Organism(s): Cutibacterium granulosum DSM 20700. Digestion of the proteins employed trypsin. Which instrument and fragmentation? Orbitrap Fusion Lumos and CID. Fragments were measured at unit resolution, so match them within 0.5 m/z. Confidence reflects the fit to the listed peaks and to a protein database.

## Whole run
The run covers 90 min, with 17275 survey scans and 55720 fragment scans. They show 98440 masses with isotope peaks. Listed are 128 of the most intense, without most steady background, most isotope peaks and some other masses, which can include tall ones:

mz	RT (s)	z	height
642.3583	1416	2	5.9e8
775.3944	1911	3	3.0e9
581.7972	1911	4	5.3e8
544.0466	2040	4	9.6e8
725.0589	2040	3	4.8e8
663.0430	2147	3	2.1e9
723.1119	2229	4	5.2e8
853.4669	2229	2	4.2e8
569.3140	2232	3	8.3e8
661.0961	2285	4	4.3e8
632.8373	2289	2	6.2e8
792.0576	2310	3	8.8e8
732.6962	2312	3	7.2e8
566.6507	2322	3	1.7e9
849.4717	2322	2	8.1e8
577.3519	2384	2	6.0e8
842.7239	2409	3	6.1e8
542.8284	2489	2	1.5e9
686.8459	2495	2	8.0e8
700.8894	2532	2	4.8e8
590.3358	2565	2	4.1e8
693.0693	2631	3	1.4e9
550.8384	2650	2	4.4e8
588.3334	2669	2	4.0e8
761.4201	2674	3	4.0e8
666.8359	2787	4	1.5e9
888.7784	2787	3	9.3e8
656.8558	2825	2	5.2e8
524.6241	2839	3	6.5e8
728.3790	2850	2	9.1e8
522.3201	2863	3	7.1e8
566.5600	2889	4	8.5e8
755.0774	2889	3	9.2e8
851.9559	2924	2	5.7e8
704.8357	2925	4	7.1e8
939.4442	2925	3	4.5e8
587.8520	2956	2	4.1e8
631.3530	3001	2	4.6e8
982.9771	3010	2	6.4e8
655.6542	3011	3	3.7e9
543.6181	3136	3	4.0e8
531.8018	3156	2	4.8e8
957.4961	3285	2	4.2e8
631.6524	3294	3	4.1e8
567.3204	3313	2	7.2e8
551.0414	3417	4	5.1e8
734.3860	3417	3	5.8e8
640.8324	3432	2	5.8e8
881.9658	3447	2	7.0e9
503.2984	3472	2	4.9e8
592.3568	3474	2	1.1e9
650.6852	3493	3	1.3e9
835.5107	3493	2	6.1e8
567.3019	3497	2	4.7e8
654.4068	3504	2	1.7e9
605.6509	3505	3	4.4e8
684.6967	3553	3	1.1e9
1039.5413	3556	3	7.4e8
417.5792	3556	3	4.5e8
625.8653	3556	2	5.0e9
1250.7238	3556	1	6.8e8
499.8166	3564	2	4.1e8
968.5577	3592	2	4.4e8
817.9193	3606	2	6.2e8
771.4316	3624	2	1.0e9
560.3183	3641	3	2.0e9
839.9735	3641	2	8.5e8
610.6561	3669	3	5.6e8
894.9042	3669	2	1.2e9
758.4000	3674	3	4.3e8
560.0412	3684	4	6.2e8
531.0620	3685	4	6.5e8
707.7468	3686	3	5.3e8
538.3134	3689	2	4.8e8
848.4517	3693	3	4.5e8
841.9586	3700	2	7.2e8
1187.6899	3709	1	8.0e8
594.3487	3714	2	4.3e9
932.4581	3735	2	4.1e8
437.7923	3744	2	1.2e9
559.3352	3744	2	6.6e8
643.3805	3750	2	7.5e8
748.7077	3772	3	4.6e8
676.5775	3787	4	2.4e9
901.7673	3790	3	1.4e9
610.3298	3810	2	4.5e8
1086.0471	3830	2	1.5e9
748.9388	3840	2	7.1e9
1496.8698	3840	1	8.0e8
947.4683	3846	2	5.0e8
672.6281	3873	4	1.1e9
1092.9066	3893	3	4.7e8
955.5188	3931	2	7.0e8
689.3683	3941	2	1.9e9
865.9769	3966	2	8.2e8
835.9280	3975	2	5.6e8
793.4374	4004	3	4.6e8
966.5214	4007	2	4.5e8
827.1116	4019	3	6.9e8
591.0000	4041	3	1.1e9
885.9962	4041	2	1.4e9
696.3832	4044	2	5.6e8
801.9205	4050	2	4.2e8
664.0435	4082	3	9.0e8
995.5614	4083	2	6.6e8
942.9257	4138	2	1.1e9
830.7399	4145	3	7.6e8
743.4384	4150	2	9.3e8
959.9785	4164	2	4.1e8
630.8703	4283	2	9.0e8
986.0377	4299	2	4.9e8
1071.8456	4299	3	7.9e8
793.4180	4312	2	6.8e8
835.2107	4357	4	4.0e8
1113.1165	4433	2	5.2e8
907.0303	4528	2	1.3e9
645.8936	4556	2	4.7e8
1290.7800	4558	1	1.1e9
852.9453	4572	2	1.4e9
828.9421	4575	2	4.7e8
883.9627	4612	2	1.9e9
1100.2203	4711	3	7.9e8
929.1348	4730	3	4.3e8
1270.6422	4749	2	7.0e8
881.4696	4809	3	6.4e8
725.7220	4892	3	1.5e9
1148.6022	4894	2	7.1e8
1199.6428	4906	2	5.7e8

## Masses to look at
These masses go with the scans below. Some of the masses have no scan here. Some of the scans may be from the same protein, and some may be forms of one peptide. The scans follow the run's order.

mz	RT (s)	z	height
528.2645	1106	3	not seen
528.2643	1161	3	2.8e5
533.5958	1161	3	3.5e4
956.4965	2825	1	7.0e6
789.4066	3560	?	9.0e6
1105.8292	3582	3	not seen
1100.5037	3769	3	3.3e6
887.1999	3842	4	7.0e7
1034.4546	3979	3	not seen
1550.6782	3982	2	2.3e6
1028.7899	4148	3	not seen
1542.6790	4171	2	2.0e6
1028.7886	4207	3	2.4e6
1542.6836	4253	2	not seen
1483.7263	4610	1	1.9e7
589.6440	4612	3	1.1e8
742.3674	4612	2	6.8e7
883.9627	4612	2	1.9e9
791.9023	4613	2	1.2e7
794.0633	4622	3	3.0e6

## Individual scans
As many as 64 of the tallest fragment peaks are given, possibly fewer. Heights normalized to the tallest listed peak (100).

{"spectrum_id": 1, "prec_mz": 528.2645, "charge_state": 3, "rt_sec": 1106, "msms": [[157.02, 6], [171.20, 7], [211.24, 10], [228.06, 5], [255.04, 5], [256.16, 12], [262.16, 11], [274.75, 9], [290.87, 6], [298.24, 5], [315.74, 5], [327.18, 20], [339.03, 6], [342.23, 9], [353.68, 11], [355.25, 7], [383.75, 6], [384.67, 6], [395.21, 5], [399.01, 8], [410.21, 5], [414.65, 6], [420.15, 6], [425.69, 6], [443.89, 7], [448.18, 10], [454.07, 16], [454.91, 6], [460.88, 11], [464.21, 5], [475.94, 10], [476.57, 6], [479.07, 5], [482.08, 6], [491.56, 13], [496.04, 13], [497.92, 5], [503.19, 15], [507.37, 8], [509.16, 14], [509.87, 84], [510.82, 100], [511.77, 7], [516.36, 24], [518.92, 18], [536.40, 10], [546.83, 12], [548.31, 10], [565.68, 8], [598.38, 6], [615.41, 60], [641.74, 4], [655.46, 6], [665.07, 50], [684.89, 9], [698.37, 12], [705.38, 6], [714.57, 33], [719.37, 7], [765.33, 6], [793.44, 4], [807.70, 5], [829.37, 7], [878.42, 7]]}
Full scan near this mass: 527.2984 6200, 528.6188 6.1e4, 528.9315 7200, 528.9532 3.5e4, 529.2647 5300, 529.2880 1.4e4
Assignment: RGQVQEMVEAHGNK
Posterior probability: 0.90
Protein: Elongation factor G (fusA, A0A9X5LUN3)
Interpreted peaks: 655.46 -> y(6), 342.23 -> b(3), 698.37 -> b(6), 829.37 -> b(7), 509.16 -> y(5)-NH3

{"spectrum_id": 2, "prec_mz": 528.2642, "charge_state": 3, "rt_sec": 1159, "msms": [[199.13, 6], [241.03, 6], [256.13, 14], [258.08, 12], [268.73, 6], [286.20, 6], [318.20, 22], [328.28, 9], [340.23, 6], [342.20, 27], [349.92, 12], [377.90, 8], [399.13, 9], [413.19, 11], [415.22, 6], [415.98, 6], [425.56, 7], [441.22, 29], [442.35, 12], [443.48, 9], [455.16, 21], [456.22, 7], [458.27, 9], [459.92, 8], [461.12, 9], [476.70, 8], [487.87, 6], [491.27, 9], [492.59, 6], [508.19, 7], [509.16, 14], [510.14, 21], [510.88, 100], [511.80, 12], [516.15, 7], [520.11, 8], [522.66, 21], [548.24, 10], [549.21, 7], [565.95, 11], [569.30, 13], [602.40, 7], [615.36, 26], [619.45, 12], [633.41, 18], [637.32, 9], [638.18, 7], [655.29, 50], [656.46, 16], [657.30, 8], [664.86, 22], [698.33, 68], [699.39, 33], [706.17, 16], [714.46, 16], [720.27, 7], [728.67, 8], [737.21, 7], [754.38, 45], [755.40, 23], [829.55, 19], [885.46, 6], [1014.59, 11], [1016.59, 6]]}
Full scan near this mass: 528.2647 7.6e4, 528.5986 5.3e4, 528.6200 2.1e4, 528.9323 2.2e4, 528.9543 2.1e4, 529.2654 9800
Same precursor as scan 1. Recurring here: scan 1's b(3), b(6) and y(6).
Assignment: RGQVQEMVEAHGNK
Posterior probability: 0.99
Protein: Elongation factor G (fusA, A0A9X5LUN3)
Interpreted peaks: 318.20 -> y(3), 455.16 -> y(4), 655.29 -> y(6), 328.28 -> y(6)²⁺, 754.38 -> y(7), 377.90 -> y(7)²⁺, 885.46 -> y(8), 1014.59 -> y(9), 342.20 -> b(3), 441.22 -> b(4), 569.30 -> b(5), 698.33 -> b(6), 349.92 -> b(6)²⁺, 415.22 -> b(7)²⁺, 633.41 -> b(11)²⁺, 637.32 -> y(6)-H2O, 456.22 -> y(4) isotope, 656.46 -> y(6) isotope, 699.39 -> b(6) isotope, 755.40 -> y(7) isotope

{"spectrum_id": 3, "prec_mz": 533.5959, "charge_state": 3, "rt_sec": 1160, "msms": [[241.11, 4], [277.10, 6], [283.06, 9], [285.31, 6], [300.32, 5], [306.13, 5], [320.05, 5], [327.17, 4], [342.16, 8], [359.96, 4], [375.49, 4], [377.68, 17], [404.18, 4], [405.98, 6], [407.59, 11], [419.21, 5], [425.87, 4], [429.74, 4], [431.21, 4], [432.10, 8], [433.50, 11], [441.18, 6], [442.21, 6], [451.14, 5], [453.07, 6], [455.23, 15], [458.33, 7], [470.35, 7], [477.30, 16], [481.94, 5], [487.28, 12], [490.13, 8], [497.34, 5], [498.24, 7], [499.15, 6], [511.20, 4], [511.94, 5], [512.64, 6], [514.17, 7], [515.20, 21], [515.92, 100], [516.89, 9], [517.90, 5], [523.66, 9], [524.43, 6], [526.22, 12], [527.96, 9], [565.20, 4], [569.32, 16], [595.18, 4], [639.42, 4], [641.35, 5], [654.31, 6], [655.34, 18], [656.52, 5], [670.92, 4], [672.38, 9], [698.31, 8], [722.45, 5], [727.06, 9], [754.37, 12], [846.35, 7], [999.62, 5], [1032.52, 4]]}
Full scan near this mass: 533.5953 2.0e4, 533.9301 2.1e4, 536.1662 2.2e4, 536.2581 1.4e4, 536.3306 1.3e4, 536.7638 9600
Compared with scan 1, this peptide measures about 15.99 Da heavier. The peaks in common include that scan's b(3), b(6) and y(6).
Assignment: RGQVQEM(ox)VEAHGNK
Posterior probability: 0.99
Protein: Elongation factor G (fusA, A0A9X5LUN3)
Interpreted peaks: 455.23 -> y(4), 526.22 -> y(5), 655.34 -> y(6), 754.37 -> y(7), 377.68 -> y(7)²⁺, 515.92 -> y(9)²⁺, 342.16 -> b(3), 441.18 -> b(4), 569.32 -> b(5), 698.31 -> b(6), 641.35 -> b(11)²⁺, 727.06 -> b(13)²⁺, 656.52 -> y(6) isotope

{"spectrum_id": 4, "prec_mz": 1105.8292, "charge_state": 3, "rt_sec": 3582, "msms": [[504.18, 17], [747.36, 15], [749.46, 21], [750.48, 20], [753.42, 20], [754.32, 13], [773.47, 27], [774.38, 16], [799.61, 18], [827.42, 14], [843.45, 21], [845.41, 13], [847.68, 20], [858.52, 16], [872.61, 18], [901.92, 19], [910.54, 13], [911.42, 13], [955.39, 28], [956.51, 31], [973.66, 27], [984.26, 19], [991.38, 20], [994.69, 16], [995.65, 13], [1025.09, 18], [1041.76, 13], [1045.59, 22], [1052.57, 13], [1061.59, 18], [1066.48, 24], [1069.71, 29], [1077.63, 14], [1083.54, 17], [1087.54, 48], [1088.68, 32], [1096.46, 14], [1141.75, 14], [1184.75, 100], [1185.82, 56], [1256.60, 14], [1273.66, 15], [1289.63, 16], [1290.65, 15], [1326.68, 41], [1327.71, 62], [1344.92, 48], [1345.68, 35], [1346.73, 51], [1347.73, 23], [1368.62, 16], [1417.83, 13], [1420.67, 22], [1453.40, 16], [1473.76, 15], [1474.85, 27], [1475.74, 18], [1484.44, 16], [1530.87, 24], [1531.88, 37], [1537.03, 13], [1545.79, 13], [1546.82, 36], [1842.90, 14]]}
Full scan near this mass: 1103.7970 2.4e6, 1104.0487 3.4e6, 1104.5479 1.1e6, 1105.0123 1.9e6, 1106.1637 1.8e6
Assignment: SKTSGQASYSM(ox)EFDSYGEC(cam)PTNVAEEIIAK
Posterior probability: 0.90
Protein: Elongation factor G (fusA, A0A9X5LUN3)
Interpreted peaks: 773.47 -> y(7), 872.61 -> y(8), 1087.54 -> y(10), 1184.75 -> y(11), 1344.92 -> y(12), 1473.76 -> y(13), 1530.87 -> y(14), 847.68 -> y(15)²⁺, 747.36 -> b(8), 910.54 -> b(9), 1273.66 -> b(12), 1420.67 -> b(13), 1842.90 -> b(17), 1066.48 -> b(19)²⁺, 1069.71 -> y(10)-H2O, 1327.71 -> y(12)-NH3, 1256.60 -> b(12)-NH3, 774.38 -> y(7) isotope, 1088.68 -> y(10) isotope, 1185.82 -> y(11) isotope

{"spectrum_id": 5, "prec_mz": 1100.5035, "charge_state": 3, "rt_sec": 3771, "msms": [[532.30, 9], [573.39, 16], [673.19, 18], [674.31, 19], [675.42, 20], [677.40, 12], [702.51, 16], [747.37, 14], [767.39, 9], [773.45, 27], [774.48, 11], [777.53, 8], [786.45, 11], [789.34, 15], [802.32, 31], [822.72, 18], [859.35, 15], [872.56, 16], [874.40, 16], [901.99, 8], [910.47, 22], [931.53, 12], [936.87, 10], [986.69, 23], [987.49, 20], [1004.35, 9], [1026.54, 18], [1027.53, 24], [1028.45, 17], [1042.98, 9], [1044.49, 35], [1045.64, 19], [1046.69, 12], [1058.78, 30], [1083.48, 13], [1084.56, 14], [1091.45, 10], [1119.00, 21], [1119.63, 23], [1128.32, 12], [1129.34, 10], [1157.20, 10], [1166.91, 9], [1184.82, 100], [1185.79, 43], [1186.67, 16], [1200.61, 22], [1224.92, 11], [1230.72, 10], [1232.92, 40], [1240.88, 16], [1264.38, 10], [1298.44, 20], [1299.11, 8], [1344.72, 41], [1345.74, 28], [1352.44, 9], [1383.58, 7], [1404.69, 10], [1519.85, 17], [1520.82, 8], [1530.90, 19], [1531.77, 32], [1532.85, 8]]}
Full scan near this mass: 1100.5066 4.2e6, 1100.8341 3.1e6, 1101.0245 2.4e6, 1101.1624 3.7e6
Relative to scan 4, the neutral mass is about 15.98 Da lighter. Recurring here: that scan's b(8), b(9), y(7), y(8), y(11), y(12) and y(14). Moved by the same mass, divided by the ion's charge: scan 4's b(13) to 1404.69, b(19)²⁺ to 1058.78.
Assignment: SKTSGQASYSMEFDSYGEC(cam)PTNVAEEIIAK
Posterior probability: 0.90
Protein: Elongation factor G (fusA, A0A9X5LUN3)
Interpreted peaks: 573.39 -> y(5), 702.51 -> y(6), 773.45 -> y(7), 872.56 -> y(8), 986.69 -> y(9), 1184.82 -> y(11), 1344.72 -> y(12), 673.19 -> y(12)²⁺, 1530.90 -> y(14), 747.37 -> b(8), 910.47 -> b(9), 1404.69 -> b(13), 1519.85 -> b(14), 1058.78 -> b(19)²⁺, 1264.38 -> b(23)²⁺, 774.48 -> y(7) isotope, 1185.79 -> y(11) isotope, 1345.74 -> y(12) isotope, 1520.82 -> b(14) isotope

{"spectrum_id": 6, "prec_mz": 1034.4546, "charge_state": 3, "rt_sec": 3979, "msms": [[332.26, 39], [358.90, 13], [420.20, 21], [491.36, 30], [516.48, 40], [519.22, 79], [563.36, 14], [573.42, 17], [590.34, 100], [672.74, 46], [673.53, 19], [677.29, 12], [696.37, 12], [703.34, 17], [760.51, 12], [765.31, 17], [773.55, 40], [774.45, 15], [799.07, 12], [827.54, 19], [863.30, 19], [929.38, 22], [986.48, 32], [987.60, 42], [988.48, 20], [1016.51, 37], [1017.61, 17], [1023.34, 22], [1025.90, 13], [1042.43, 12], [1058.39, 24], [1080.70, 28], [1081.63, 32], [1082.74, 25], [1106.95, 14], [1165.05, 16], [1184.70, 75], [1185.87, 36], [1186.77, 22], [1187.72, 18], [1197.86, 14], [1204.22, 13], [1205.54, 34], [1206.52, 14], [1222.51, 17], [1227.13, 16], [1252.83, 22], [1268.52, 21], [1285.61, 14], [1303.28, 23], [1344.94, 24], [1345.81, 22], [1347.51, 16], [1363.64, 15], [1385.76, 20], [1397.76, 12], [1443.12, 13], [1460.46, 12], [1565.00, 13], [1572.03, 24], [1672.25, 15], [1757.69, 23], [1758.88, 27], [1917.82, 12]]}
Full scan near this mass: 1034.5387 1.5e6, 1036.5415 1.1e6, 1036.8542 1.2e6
Assignment: TSGQASYSM(ox)EFDSYGEC(cam)PTNVAEEIIAK picked at isotope +1
Posterior probability: 0.55
Alternative assignments: TSGQASYSM(ox)EFDSYGEC(cam)PTN(deam)VAEEIIAK - 0.25; TSGQ(deam)ASYSM(ox)EFDSYGEC(cam)PTNVAEEIIAK - 0.05
The extra dalton could be deamidation or an isotope peak.
Protein: Elongation factor G (fusA, A0A9X5LUN3)
Interpreted peaks for the first candidate: 573.42 -> y(5), 773.55 -> y(7), 986.48 -> y(9), 1184.70 -> y(11), 1344.94 -> y(12), 672.74 -> y(12)²⁺, 929.38 -> b(9), 1058.39 -> b(10), 1205.54 -> b(11), 1385.76 -> b(25)²⁺, 677.29 -> b(7)-H2O, 765.31 -> b(8)-NH3, 774.45 -> y(7) isotope, 1185.87 -> y(11) isotope, 1206.52 -> b(11) isotope, 1345.81 -> y(12) isotope

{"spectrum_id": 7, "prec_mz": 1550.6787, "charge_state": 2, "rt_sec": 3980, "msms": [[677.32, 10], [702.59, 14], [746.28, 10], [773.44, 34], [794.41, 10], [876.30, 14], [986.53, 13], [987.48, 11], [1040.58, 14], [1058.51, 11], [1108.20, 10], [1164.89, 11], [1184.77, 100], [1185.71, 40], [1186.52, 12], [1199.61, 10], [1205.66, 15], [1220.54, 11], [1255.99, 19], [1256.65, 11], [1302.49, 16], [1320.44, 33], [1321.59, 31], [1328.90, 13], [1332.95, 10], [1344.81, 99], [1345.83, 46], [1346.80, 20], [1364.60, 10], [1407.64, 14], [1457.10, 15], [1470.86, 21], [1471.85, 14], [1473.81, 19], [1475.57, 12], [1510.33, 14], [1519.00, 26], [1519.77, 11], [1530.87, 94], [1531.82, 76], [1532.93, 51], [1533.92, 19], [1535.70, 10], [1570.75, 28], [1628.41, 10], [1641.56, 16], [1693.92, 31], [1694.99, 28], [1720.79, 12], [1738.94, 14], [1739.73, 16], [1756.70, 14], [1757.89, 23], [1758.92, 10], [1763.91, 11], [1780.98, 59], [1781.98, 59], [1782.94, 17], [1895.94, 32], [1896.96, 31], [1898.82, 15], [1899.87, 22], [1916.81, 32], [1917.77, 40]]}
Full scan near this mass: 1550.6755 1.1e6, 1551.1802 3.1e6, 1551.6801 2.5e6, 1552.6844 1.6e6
Against scan 4, this peptide measures about 215.12 Da lighter. Shared peaks include scan 4's y(7), y(11), y(12), y(13) and y(14). Shifted by that mass: scan 4's b(12) to 1058.51 (b(10) here), b(13) to 1205.66 (b(11) here).
Assignment: TSGQASYSM(ox)EFDSYGEC(cam)PTNVAEEIIAK
Posterior probability: 0.90
Protein: Elongation factor G (fusA, A0A9X5LUN3)
Interpreted peaks: 702.59 -> y(6), 773.44 -> y(7), 986.53 -> y(9), 1184.77 -> y(11), 1344.81 -> y(12), 1473.81 -> y(13), 1530.87 -> y(14), 1693.92 -> y(15), 1780.98 -> y(16), 1895.94 -> y(17), 1328.90 -> y(23)²⁺, 1058.51 -> b(10), 1205.66 -> b(11), 1407.64 -> b(13), 1570.75 -> b(14), 1756.70 -> b(16), 1916.81 -> b(17), 1763.91 -> y(16)-NH3, 677.32 -> b(7)-H2O, 1040.58 -> b(10)-H2O, 1739.73 -> b(16)-NH3, 1898.82 -> b(17)-H2O, 1899.87 -> b(17)-NH3, 1185.71 -> y(11) isotope, 1345.83 -> y(12) isotope, 1531.82 -> y(14) isotope, 1694.99 -> y(15) isotope, 1781.98 -> y(16) isotope, 1896.96 -> y(17) isotope, 1917.77 -> b(17) isotope

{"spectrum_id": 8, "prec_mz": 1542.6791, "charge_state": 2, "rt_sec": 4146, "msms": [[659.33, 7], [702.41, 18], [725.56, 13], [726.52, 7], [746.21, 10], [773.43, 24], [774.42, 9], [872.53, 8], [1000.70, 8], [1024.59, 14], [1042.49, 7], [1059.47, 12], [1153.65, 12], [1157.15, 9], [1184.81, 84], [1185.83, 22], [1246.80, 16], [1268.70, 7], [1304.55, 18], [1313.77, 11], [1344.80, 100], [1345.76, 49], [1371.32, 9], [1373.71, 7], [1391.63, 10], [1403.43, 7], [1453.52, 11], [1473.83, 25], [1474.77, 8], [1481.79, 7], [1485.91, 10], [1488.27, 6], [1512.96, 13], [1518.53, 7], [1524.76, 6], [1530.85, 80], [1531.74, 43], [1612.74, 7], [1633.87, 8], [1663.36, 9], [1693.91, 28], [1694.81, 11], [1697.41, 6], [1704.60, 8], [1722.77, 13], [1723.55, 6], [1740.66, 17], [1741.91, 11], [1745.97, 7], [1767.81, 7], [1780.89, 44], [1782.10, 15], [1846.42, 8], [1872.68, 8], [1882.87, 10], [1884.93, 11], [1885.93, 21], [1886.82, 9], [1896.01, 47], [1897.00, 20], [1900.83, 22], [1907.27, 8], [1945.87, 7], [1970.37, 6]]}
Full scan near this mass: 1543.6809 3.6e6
Compared with scan 7, this peptide measures about 16.00 Da lighter. Recurring here: that scan's y(7), y(11), y(12), y(13), y(14), y(15), y(16) and y(17). Shifted by that mass: that scan's b(10) to 1042.49, b(13) to 1391.63, b(16) to 1740.66, b(17) to 1900.83.
Assignment: TSGQASYSMEFDSYGEC(cam)PTNVAEEIIAK
Posterior probability: 0.90
Protein: Elongation factor G (fusA, A0A9X5LUN3)
Interpreted peaks: 702.41 -> y(6), 773.43 -> y(7), 872.53 -> y(8), 1184.81 -> y(11), 1344.80 -> y(12), 1473.83 -> y(13), 1530.85 -> y(14), 1693.91 -> y(15), 1780.89 -> y(16), 1896.01 -> y(17), 1042.49 -> b(10), 1304.55 -> b(12), 1391.63 -> b(13), 1740.66 -> b(16), 1900.83 -> b(17), 1024.59 -> b(10)-H2O, 1373.71 -> b(13)-H2O, 1722.77 -> b(16)-H2O, 1882.87 -> b(17)-H2O, 774.42 -> y(7) isotope, 1185.83 -> y(11) isotope, 1345.76 -> y(12) isotope, 1474.77 -> y(13) isotope, 1531.74 -> y(14) isotope, 1694.81 -> y(15) isotope, 1897.00 -> y(17) isotope

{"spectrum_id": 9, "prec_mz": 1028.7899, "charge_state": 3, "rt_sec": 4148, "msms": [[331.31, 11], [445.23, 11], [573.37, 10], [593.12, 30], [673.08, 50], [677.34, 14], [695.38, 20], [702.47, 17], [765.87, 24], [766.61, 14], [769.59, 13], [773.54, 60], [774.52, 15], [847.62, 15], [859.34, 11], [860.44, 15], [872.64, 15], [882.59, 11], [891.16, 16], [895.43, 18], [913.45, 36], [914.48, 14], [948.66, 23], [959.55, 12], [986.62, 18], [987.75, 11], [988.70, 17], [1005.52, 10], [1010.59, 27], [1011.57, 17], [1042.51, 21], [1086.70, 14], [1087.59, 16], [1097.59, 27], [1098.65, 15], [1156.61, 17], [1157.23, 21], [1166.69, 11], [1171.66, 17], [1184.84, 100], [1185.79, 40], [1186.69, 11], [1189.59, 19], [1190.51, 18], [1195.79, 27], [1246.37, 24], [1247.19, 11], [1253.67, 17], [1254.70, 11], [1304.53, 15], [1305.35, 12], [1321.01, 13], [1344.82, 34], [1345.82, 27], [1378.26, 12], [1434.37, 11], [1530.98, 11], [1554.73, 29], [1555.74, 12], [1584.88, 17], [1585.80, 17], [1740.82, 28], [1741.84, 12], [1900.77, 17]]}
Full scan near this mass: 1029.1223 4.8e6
The same neutral mass as scan 8, in a different charge state and at about the same time. Shared peaks include that scan's b(16), b(17), y(6), y(7), y(8), y(11), y(12) and y(14).
Assignment: TSGQASYSMEFDSYGEC(cam)PTNVAEEIIAK
Posterior probability: 0.99
Protein: Elongation factor G (fusA, A0A9X5LUN3)
Interpreted peaks: 331.31 -> y(3), 573.37 -> y(5), 702.47 -> y(6), 773.54 -> y(7), 872.64 -> y(8), 986.62 -> y(9), 1087.59 -> y(10), 1184.84 -> y(11), 593.12 -> y(11)²⁺, 1344.82 -> y(12), 673.08 -> y(12)²⁺, 1530.98 -> y(14), 765.87 -> y(14)²⁺, 847.62 -> y(15)²⁺, 891.16 -> y(16)²⁺, 948.66 -> y(17)²⁺, 1086.70 -> y(19)²⁺, 1195.79 -> y(21)²⁺, 445.23 -> b(5), 695.38 -> b(7), 913.45 -> b(9), 1042.51 -> b(10), 1189.59 -> b(11), 1304.53 -> b(12), 1554.73 -> b(14), 1740.82 -> b(16), 1900.77 -> b(17), 1156.61 -> b(21)²⁺, 1434.37 -> b(26)²⁺, 1166.69 -> y(11)-H2O, 677.34 -> b(7)-H2O, 895.43 -> b(9)-H2O, 1171.66 -> b(11)-H2O, 1321.01 -> y(23)²⁺ or b(24)²⁺, 774.52 -> y(7) isotope, 914.48 -> b(9) isotope, 987.75 -> y(9) isotope, 1185.79 -> y(11) isotope, 1305.35 -> b(12) isotope, 1345.82 -> y(12) isotope, 1555.74 -> b(14) isotope, 1741.84 -> b(16) isotope

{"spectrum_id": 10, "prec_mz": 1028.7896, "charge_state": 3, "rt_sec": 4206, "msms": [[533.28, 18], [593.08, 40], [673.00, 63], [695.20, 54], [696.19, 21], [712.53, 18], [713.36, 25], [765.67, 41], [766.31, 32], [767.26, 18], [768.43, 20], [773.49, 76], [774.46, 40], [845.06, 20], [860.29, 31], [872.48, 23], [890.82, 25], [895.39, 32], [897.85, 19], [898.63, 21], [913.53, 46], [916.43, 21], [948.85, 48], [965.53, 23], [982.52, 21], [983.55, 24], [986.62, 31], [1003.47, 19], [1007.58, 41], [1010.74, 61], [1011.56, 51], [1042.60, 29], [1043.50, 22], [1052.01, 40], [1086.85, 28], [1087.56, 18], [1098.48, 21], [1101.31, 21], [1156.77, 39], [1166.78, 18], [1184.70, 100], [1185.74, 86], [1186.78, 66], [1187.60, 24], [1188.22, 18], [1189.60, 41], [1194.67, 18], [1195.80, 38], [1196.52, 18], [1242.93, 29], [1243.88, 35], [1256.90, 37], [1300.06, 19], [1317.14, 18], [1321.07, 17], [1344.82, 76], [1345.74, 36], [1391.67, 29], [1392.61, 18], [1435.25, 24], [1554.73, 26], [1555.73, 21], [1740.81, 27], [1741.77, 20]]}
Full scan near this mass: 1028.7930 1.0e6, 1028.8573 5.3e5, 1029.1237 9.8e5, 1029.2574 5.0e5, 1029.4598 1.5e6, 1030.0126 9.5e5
The same precursor as scan 9. The peaks in common include that scan's y(11)²⁺, y(12), y(12)²⁺, y(14)²⁺, y(16)²⁺, y(17)²⁺, y(19)²⁺ and y(21)²⁺.
Assignment: TSGQASYSMEFDSYGEC(cam)PTNVAEEIIAK
Posterior probability: 0.99
Protein: Elongation factor G (fusA, A0A9X5LUN3)
Interpreted peaks: 773.49 -> y(7), 872.48 -> y(8), 986.62 -> y(9), 1087.56 -> y(10), 1184.70 -> y(11), 593.08 -> y(11)²⁺, 1344.82 -> y(12), 673.00 -> y(12)²⁺, 766.31 -> y(14)²⁺, 890.82 -> y(16)²⁺, 948.85 -> y(17)²⁺, 1086.85 -> y(19)²⁺, 1195.80 -> y(21)²⁺, 695.20 -> b(7), 913.53 -> b(9), 1042.60 -> b(10), 1189.60 -> b(11), 1391.67 -> b(13), 1554.73 -> b(14), 1740.81 -> b(16), 1156.77 -> b(21)²⁺, 1256.90 -> b(23)²⁺, 1166.78 -> y(11)-H2O, 895.39 -> b(9)-H2O, 1321.07 -> b(24)²⁺ or y(23)²⁺, 696.19 -> b(7) isotope, 774.46 -> y(7) isotope, 1043.50 -> b(10) isotope, 1185.74 -> y(11) isotope, 1345.74 -> y(12) isotope, 1392.61 -> b(13) isotope, 1555.73 -> b(14) isotope, 1741.77 -> b(16) isotope

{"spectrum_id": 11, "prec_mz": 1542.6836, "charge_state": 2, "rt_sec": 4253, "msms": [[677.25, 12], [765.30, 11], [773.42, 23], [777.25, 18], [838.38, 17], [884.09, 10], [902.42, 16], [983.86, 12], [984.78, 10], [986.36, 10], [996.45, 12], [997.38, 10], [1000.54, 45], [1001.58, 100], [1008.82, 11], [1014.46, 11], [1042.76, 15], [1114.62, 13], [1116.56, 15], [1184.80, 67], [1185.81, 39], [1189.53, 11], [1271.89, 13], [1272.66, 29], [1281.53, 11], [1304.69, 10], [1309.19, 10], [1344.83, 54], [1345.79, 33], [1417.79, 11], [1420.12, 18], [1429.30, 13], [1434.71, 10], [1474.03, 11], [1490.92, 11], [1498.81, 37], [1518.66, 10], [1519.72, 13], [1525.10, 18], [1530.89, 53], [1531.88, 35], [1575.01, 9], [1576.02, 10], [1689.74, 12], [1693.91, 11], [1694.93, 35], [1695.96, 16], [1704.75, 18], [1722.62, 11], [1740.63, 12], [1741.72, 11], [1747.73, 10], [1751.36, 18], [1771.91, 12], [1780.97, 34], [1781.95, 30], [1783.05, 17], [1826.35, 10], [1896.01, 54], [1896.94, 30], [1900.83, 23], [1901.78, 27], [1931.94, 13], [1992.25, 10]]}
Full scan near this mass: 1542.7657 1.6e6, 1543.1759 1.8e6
Same neutral mass as scan 9, in a different charge state, but 2 min later. Recurring here: scan 9's b(11), b(12), b(17), y(7), y(11), y(12) and y(14).
Assignment: TSGQASYSMEFDSYGEC(cam)PTNVAEEIIAK
Posterior probability: 0.90
Protein: Elongation factor G (fusA, A0A9X5LUN3)
Interpreted peaks: 773.42 -> y(7), 1184.80 -> y(11), 1344.83 -> y(12), 1530.89 -> y(14), 1693.91 -> y(15), 1780.97 -> y(16), 1896.01 -> y(17), 1189.53 -> b(11), 1304.69 -> b(12), 1900.83 -> b(17), 1014.46 -> a(10), 1185.81 -> y(11) isotope, 1345.79 -> y(12) isotope, 1531.88 -> y(14) isotope, 1781.95 -> y(16) isotope, 1896.94 -> y(17) isotope, 1901.78 -> b(17) isotope

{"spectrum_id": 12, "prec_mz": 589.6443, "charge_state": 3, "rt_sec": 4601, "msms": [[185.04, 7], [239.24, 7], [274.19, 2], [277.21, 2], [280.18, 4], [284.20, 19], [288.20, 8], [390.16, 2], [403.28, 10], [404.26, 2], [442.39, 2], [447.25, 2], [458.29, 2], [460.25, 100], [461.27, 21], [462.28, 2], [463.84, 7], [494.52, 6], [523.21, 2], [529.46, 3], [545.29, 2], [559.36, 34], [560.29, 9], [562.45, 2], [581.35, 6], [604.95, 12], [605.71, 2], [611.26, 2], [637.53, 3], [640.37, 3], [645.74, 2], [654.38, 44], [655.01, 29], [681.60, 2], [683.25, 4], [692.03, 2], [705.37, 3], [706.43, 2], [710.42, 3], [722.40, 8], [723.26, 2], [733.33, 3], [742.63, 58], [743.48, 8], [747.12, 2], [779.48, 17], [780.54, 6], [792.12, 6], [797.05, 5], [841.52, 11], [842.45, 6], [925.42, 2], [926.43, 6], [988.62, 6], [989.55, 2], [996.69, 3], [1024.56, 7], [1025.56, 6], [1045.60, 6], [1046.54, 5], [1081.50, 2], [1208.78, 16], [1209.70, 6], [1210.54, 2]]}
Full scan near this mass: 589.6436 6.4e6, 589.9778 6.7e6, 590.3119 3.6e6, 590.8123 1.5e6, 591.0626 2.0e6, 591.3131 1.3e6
Assignment: ALVPLSEMFGYVGDLR
Posterior probability: 0.99
Protein: Elongation factor G (fusA, A0A9X5LUN3)
Interpreted peaks: 288.20 -> y(2), 403.28 -> y(3), 460.25 -> y(4), 559.36 -> y(5), 280.18 -> y(5)²⁺, 722.40 -> y(6), 779.48 -> y(7), 926.43 -> y(8), 463.84 -> y(8)²⁺, 529.46 -> y(9)²⁺, 637.53 -> y(11)²⁺, 742.63 -> y(13)²⁺, 792.12 -> y(14)²⁺, 185.04 -> b(2), 284.20 -> b(3), 494.52 -> b(5), 581.35 -> b(6), 710.42 -> b(7), 841.52 -> b(8), 988.62 -> b(9), 1045.60 -> b(10), 1208.78 -> b(11), 604.95 -> b(11)²⁺, 654.38 -> b(12)²⁺, 797.05 -> b(15)²⁺, 705.37 -> y(6)-NH3, 404.26 -> y(3) isotope, 461.27 -> y(4) isotope, 560.29 -> y(5) isotope, 723.26 -> y(6) isotope, 780.54 -> y(7) isotope, 842.45 -> b(8) isotope, 989.55 -> b(9) isotope, 1046.54 -> b(10) isotope, 1209.70 -> b(11) isotope

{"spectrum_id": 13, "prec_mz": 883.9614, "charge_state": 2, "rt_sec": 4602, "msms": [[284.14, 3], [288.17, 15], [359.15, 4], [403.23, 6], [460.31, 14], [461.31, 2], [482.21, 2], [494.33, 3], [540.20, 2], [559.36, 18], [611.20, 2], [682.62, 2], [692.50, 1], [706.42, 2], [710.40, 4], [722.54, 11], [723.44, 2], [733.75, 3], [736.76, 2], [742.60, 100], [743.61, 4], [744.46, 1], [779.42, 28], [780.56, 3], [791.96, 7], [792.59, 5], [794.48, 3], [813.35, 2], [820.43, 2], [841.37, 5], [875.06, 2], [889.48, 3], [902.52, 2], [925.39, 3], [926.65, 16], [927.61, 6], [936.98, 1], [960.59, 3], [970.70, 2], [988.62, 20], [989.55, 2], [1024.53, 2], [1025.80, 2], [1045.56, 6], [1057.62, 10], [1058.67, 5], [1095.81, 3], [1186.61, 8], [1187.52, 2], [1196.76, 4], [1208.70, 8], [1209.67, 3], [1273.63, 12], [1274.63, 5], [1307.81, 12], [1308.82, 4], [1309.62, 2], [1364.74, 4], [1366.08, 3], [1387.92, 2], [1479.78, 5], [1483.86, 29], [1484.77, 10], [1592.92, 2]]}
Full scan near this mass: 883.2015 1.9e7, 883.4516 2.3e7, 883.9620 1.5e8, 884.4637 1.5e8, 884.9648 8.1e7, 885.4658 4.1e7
Same neutral mass as scan 12, at another charge and at about the same time. Recurring here: that scan's y(3), y(4), y(5), y(6), y(7), y(8), y(13)²⁺ and y(14)²⁺.
Assignment: ALVPLSEMFGYVGDLR
Posterior probability: 0.99
Protein: Elongation factor G (fusA, A0A9X5LUN3)
Interpreted peaks: 288.17 -> y(2), 403.23 -> y(3), 460.31 -> y(4), 559.36 -> y(5), 722.54 -> y(6), 779.42 -> y(7), 926.65 -> y(8), 1057.62 -> y(9), 1186.61 -> y(10), 1273.63 -> y(11), 1483.86 -> y(13), 742.60 -> y(13)²⁺, 791.96 -> y(14)²⁺, 284.14 -> b(3), 494.33 -> b(5), 710.40 -> b(7), 841.37 -> b(8), 988.62 -> b(9), 1045.56 -> b(10), 1208.70 -> b(11), 1307.81 -> b(12), 1364.74 -> b(13), 1479.78 -> b(14), 1592.92 -> b(15), 692.50 -> b(7)-H2O, 960.59 -> a(9), 461.31 -> y(4) isotope, 723.44 -> y(6) isotope, 780.56 -> y(7) isotope, 927.61 -> y(8) isotope, 989.55 -> b(9) isotope, 1058.67 -> y(9) isotope, 1187.52 -> y(10) isotope, 1209.67 -> b(11) isotope, 1274.63 -> y(11) isotope, 1308.82 -> b(12) isotope, 1484.77 -> y(13) isotope

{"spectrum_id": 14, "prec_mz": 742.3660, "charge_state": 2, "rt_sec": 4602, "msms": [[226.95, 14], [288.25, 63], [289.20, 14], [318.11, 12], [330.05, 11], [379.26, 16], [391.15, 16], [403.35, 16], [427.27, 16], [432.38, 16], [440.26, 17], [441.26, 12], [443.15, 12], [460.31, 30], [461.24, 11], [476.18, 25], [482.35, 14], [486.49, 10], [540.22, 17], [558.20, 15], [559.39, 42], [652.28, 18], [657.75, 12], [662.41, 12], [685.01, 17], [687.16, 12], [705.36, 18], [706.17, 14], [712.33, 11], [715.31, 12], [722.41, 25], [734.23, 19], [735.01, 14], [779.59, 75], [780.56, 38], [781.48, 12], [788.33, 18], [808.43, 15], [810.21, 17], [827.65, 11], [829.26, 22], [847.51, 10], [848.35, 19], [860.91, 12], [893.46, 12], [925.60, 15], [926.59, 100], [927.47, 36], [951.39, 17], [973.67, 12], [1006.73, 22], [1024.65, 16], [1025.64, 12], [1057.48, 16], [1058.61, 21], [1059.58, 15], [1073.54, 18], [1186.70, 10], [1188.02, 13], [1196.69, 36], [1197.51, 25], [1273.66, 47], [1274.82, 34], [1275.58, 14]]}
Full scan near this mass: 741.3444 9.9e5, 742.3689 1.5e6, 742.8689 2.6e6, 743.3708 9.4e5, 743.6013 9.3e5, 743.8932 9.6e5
Relative to scan 13, this peptide measures about 283.19 Da lighter. The two peak together, so the shorter may have broken off the longer in the ion source. The peaks in common include that scan's y(4), y(5), y(6), y(7), y(8), y(9), y(10) and y(11). Shifted by that mass: scan 13's b(7) to 427.27 (b(4) here), b(8) to 558.20 (b(5) here), b(9) to 705.36 (b(6) here), b(11) to 925.60 (b(8) here), b(12) to 1024.65 (b(9) here).
Assignment: PLSEMFGYVGDLR
Posterior probability: 0.99
Protein: Elongation factor G (fusA, A0A9X5LUN3)
Interpreted peaks: 288.25 -> y(2), 403.35 -> y(3), 460.31 -> y(4), 559.39 -> y(5), 722.41 -> y(6), 779.59 -> y(7), 926.59 -> y(8), 1057.48 -> y(9), 1186.70 -> y(10), 1273.66 -> y(11), 427.27 -> b(4), 558.20 -> b(5), 705.36 -> b(6), 925.60 -> b(8), 1024.65 -> b(9), 1196.69 -> b(11), 540.22 -> b(5)-H2O, 461.24 -> y(4) isotope, 780.56 -> y(7) isotope, 927.47 -> y(8) isotope, 1025.64 -> b(9) isotope, 1197.51 -> b(11) isotope, 1274.82 -> y(11) isotope

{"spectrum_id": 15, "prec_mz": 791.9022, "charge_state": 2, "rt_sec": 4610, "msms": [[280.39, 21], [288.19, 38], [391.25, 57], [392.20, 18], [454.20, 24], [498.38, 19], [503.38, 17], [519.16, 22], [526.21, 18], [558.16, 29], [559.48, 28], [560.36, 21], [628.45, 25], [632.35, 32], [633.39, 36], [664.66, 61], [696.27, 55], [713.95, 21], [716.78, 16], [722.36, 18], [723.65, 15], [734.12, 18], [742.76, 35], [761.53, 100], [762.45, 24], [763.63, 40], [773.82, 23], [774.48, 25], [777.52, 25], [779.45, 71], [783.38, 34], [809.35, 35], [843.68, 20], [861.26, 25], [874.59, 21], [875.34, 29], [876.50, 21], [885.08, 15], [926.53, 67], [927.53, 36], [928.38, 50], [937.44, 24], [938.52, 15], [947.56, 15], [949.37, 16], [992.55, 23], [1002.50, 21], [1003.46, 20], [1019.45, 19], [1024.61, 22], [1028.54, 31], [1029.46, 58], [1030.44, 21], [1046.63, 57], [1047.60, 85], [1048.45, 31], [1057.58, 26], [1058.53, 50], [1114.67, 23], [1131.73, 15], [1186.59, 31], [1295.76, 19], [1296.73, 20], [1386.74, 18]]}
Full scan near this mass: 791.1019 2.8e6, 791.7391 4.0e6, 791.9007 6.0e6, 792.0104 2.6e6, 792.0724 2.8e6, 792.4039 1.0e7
Relative to scan 14, this peptide measures about 99.07 Da heavier. The two peak together, so the shorter may have broken off the longer in the ion source. The peaks in common include scan 14's y(2), y(5), y(6), y(7), y(8), y(9) and y(10). Moved by the same mass: scan 14's b(4) to 526.21 (b(5) here), b(8) to 1024.61 (b(9) here), b(11) to 1295.76 (b(12) here).
Assignment: VPLSEMFGYVGDLR
Posterior probability: 0.99
Protein: Elongation factor G (fusA, A0A9X5LUN3)
Interpreted peaks: 288.19 -> y(2), 559.48 -> y(5), 722.36 -> y(6), 779.45 -> y(7), 926.53 -> y(8), 1057.58 -> y(9), 1186.59 -> y(10), 1386.74 -> y(12), 526.21 -> b(5), 1024.61 -> b(9), 1295.76 -> b(12), 628.45 -> y(11)-H2O²⁺, 498.38 -> a(5), 927.53 -> y(8) isotope, 1296.73 -> b(12) isotope

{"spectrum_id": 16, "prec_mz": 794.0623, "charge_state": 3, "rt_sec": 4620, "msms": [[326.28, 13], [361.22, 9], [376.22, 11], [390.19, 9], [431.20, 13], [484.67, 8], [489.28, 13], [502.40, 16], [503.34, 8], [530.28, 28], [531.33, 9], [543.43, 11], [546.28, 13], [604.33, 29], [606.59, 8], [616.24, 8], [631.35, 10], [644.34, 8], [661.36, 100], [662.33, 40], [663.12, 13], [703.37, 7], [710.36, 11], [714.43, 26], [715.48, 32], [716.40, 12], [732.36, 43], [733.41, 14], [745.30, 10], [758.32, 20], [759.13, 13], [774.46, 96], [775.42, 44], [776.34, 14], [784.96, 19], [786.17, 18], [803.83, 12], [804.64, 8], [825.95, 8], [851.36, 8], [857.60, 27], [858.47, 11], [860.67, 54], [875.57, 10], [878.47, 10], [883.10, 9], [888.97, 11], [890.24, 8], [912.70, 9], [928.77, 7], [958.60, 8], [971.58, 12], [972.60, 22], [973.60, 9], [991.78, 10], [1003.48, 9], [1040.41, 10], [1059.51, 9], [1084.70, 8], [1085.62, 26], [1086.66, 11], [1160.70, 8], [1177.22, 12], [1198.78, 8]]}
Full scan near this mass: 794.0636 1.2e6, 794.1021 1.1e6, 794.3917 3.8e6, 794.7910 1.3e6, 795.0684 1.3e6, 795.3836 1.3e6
Assignment: MAVEVTTPEDYLGTVIGDLNSR
Posterior probability: 0.50
Alternative assignments: MAVEVTTPEDYLGTVIGDINSR - 0.50
I/L variants: identical fragment masses.
Protein: Elongation factor G (fusA, A0A9X5LUN3)
Interpreted peaks for the first candidate: 376.22 -> y(3), 489.28 -> y(4), 604.33 -> y(5), 661.36 -> y(6), 774.46 -> y(7), 875.57 -> y(16)²⁺, 431.20 -> b(4), 530.28 -> b(5), 631.35 -> b(6), 732.36 -> b(7), 958.60 -> b(9), 803.83 -> b(15)²⁺, 860.67 -> b(16)²⁺, 888.97 -> b(17)²⁺, 1003.48 -> b(19)²⁺, 644.34 -> y(6)-NH3, 714.43 -> b(7)-H2O, 851.36 -> b(16)-H2O²⁺, 531.33 -> b(5) isotope, 662.33 -> y(6) isotope, 733.41 -> b(7) isotope, 775.42 -> y(7) isotope

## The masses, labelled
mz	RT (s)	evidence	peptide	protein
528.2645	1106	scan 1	RGQVQEMVEAHGNK	fusA
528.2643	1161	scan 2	RGQVQEMVEAHGNK	fusA
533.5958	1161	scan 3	RGQVQEM(ox)VEAHGNK	fusA
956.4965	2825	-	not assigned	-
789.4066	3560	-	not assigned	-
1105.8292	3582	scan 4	SKTSGQASYSM(ox)EFDSYGEC(cam)PTNVAEEIIAK	fusA
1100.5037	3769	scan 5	SKTSGQASYSMEFDSYGEC(cam)PTNVAEEIIAK	fusA
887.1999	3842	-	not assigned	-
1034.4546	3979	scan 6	TSGQASYSM(ox)EFDSYGEC(cam)PTNVAEEIIAK picked at isotope +1 (uncertain)	fusA
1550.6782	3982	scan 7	TSGQASYSM(ox)EFDSYGEC(cam)PTNVAEEIIAK	fusA
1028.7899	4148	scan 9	TSGQASYSMEFDSYGEC(cam)PTNVAEEIIAK	fusA
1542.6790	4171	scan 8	TSGQASYSMEFDSYGEC(cam)PTNVAEEIIAK	fusA
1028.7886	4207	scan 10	TSGQASYSMEFDSYGEC(cam)PTNVAEEIIAK	fusA
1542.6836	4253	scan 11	TSGQASYSMEFDSYGEC(cam)PTNVAEEIIAK	fusA
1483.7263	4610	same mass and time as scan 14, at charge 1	PLSEMFGYVGDLR	fusA
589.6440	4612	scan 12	ALVPLSEMFGYVGDLR	fusA
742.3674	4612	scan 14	PLSEMFGYVGDLR	fusA
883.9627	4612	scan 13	ALVPLSEMFGYVGDLR	fusA
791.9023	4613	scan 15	VPLSEMFGYVGDLR	fusA
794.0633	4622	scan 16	MAVEVTTPEDYLGTVIGDLNSR (I or L uncertain)	fusA

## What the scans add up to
- Scans 1, 2, 3, 4, 5, 6, 7, 8, 9, 10, 11, 12, 13, 14, 15 and 16: 7 peptides of Elongation factor G (fusA, A0A9X5LUN3). These scans cover residues 608-643 and 647-692 of its 697 residues.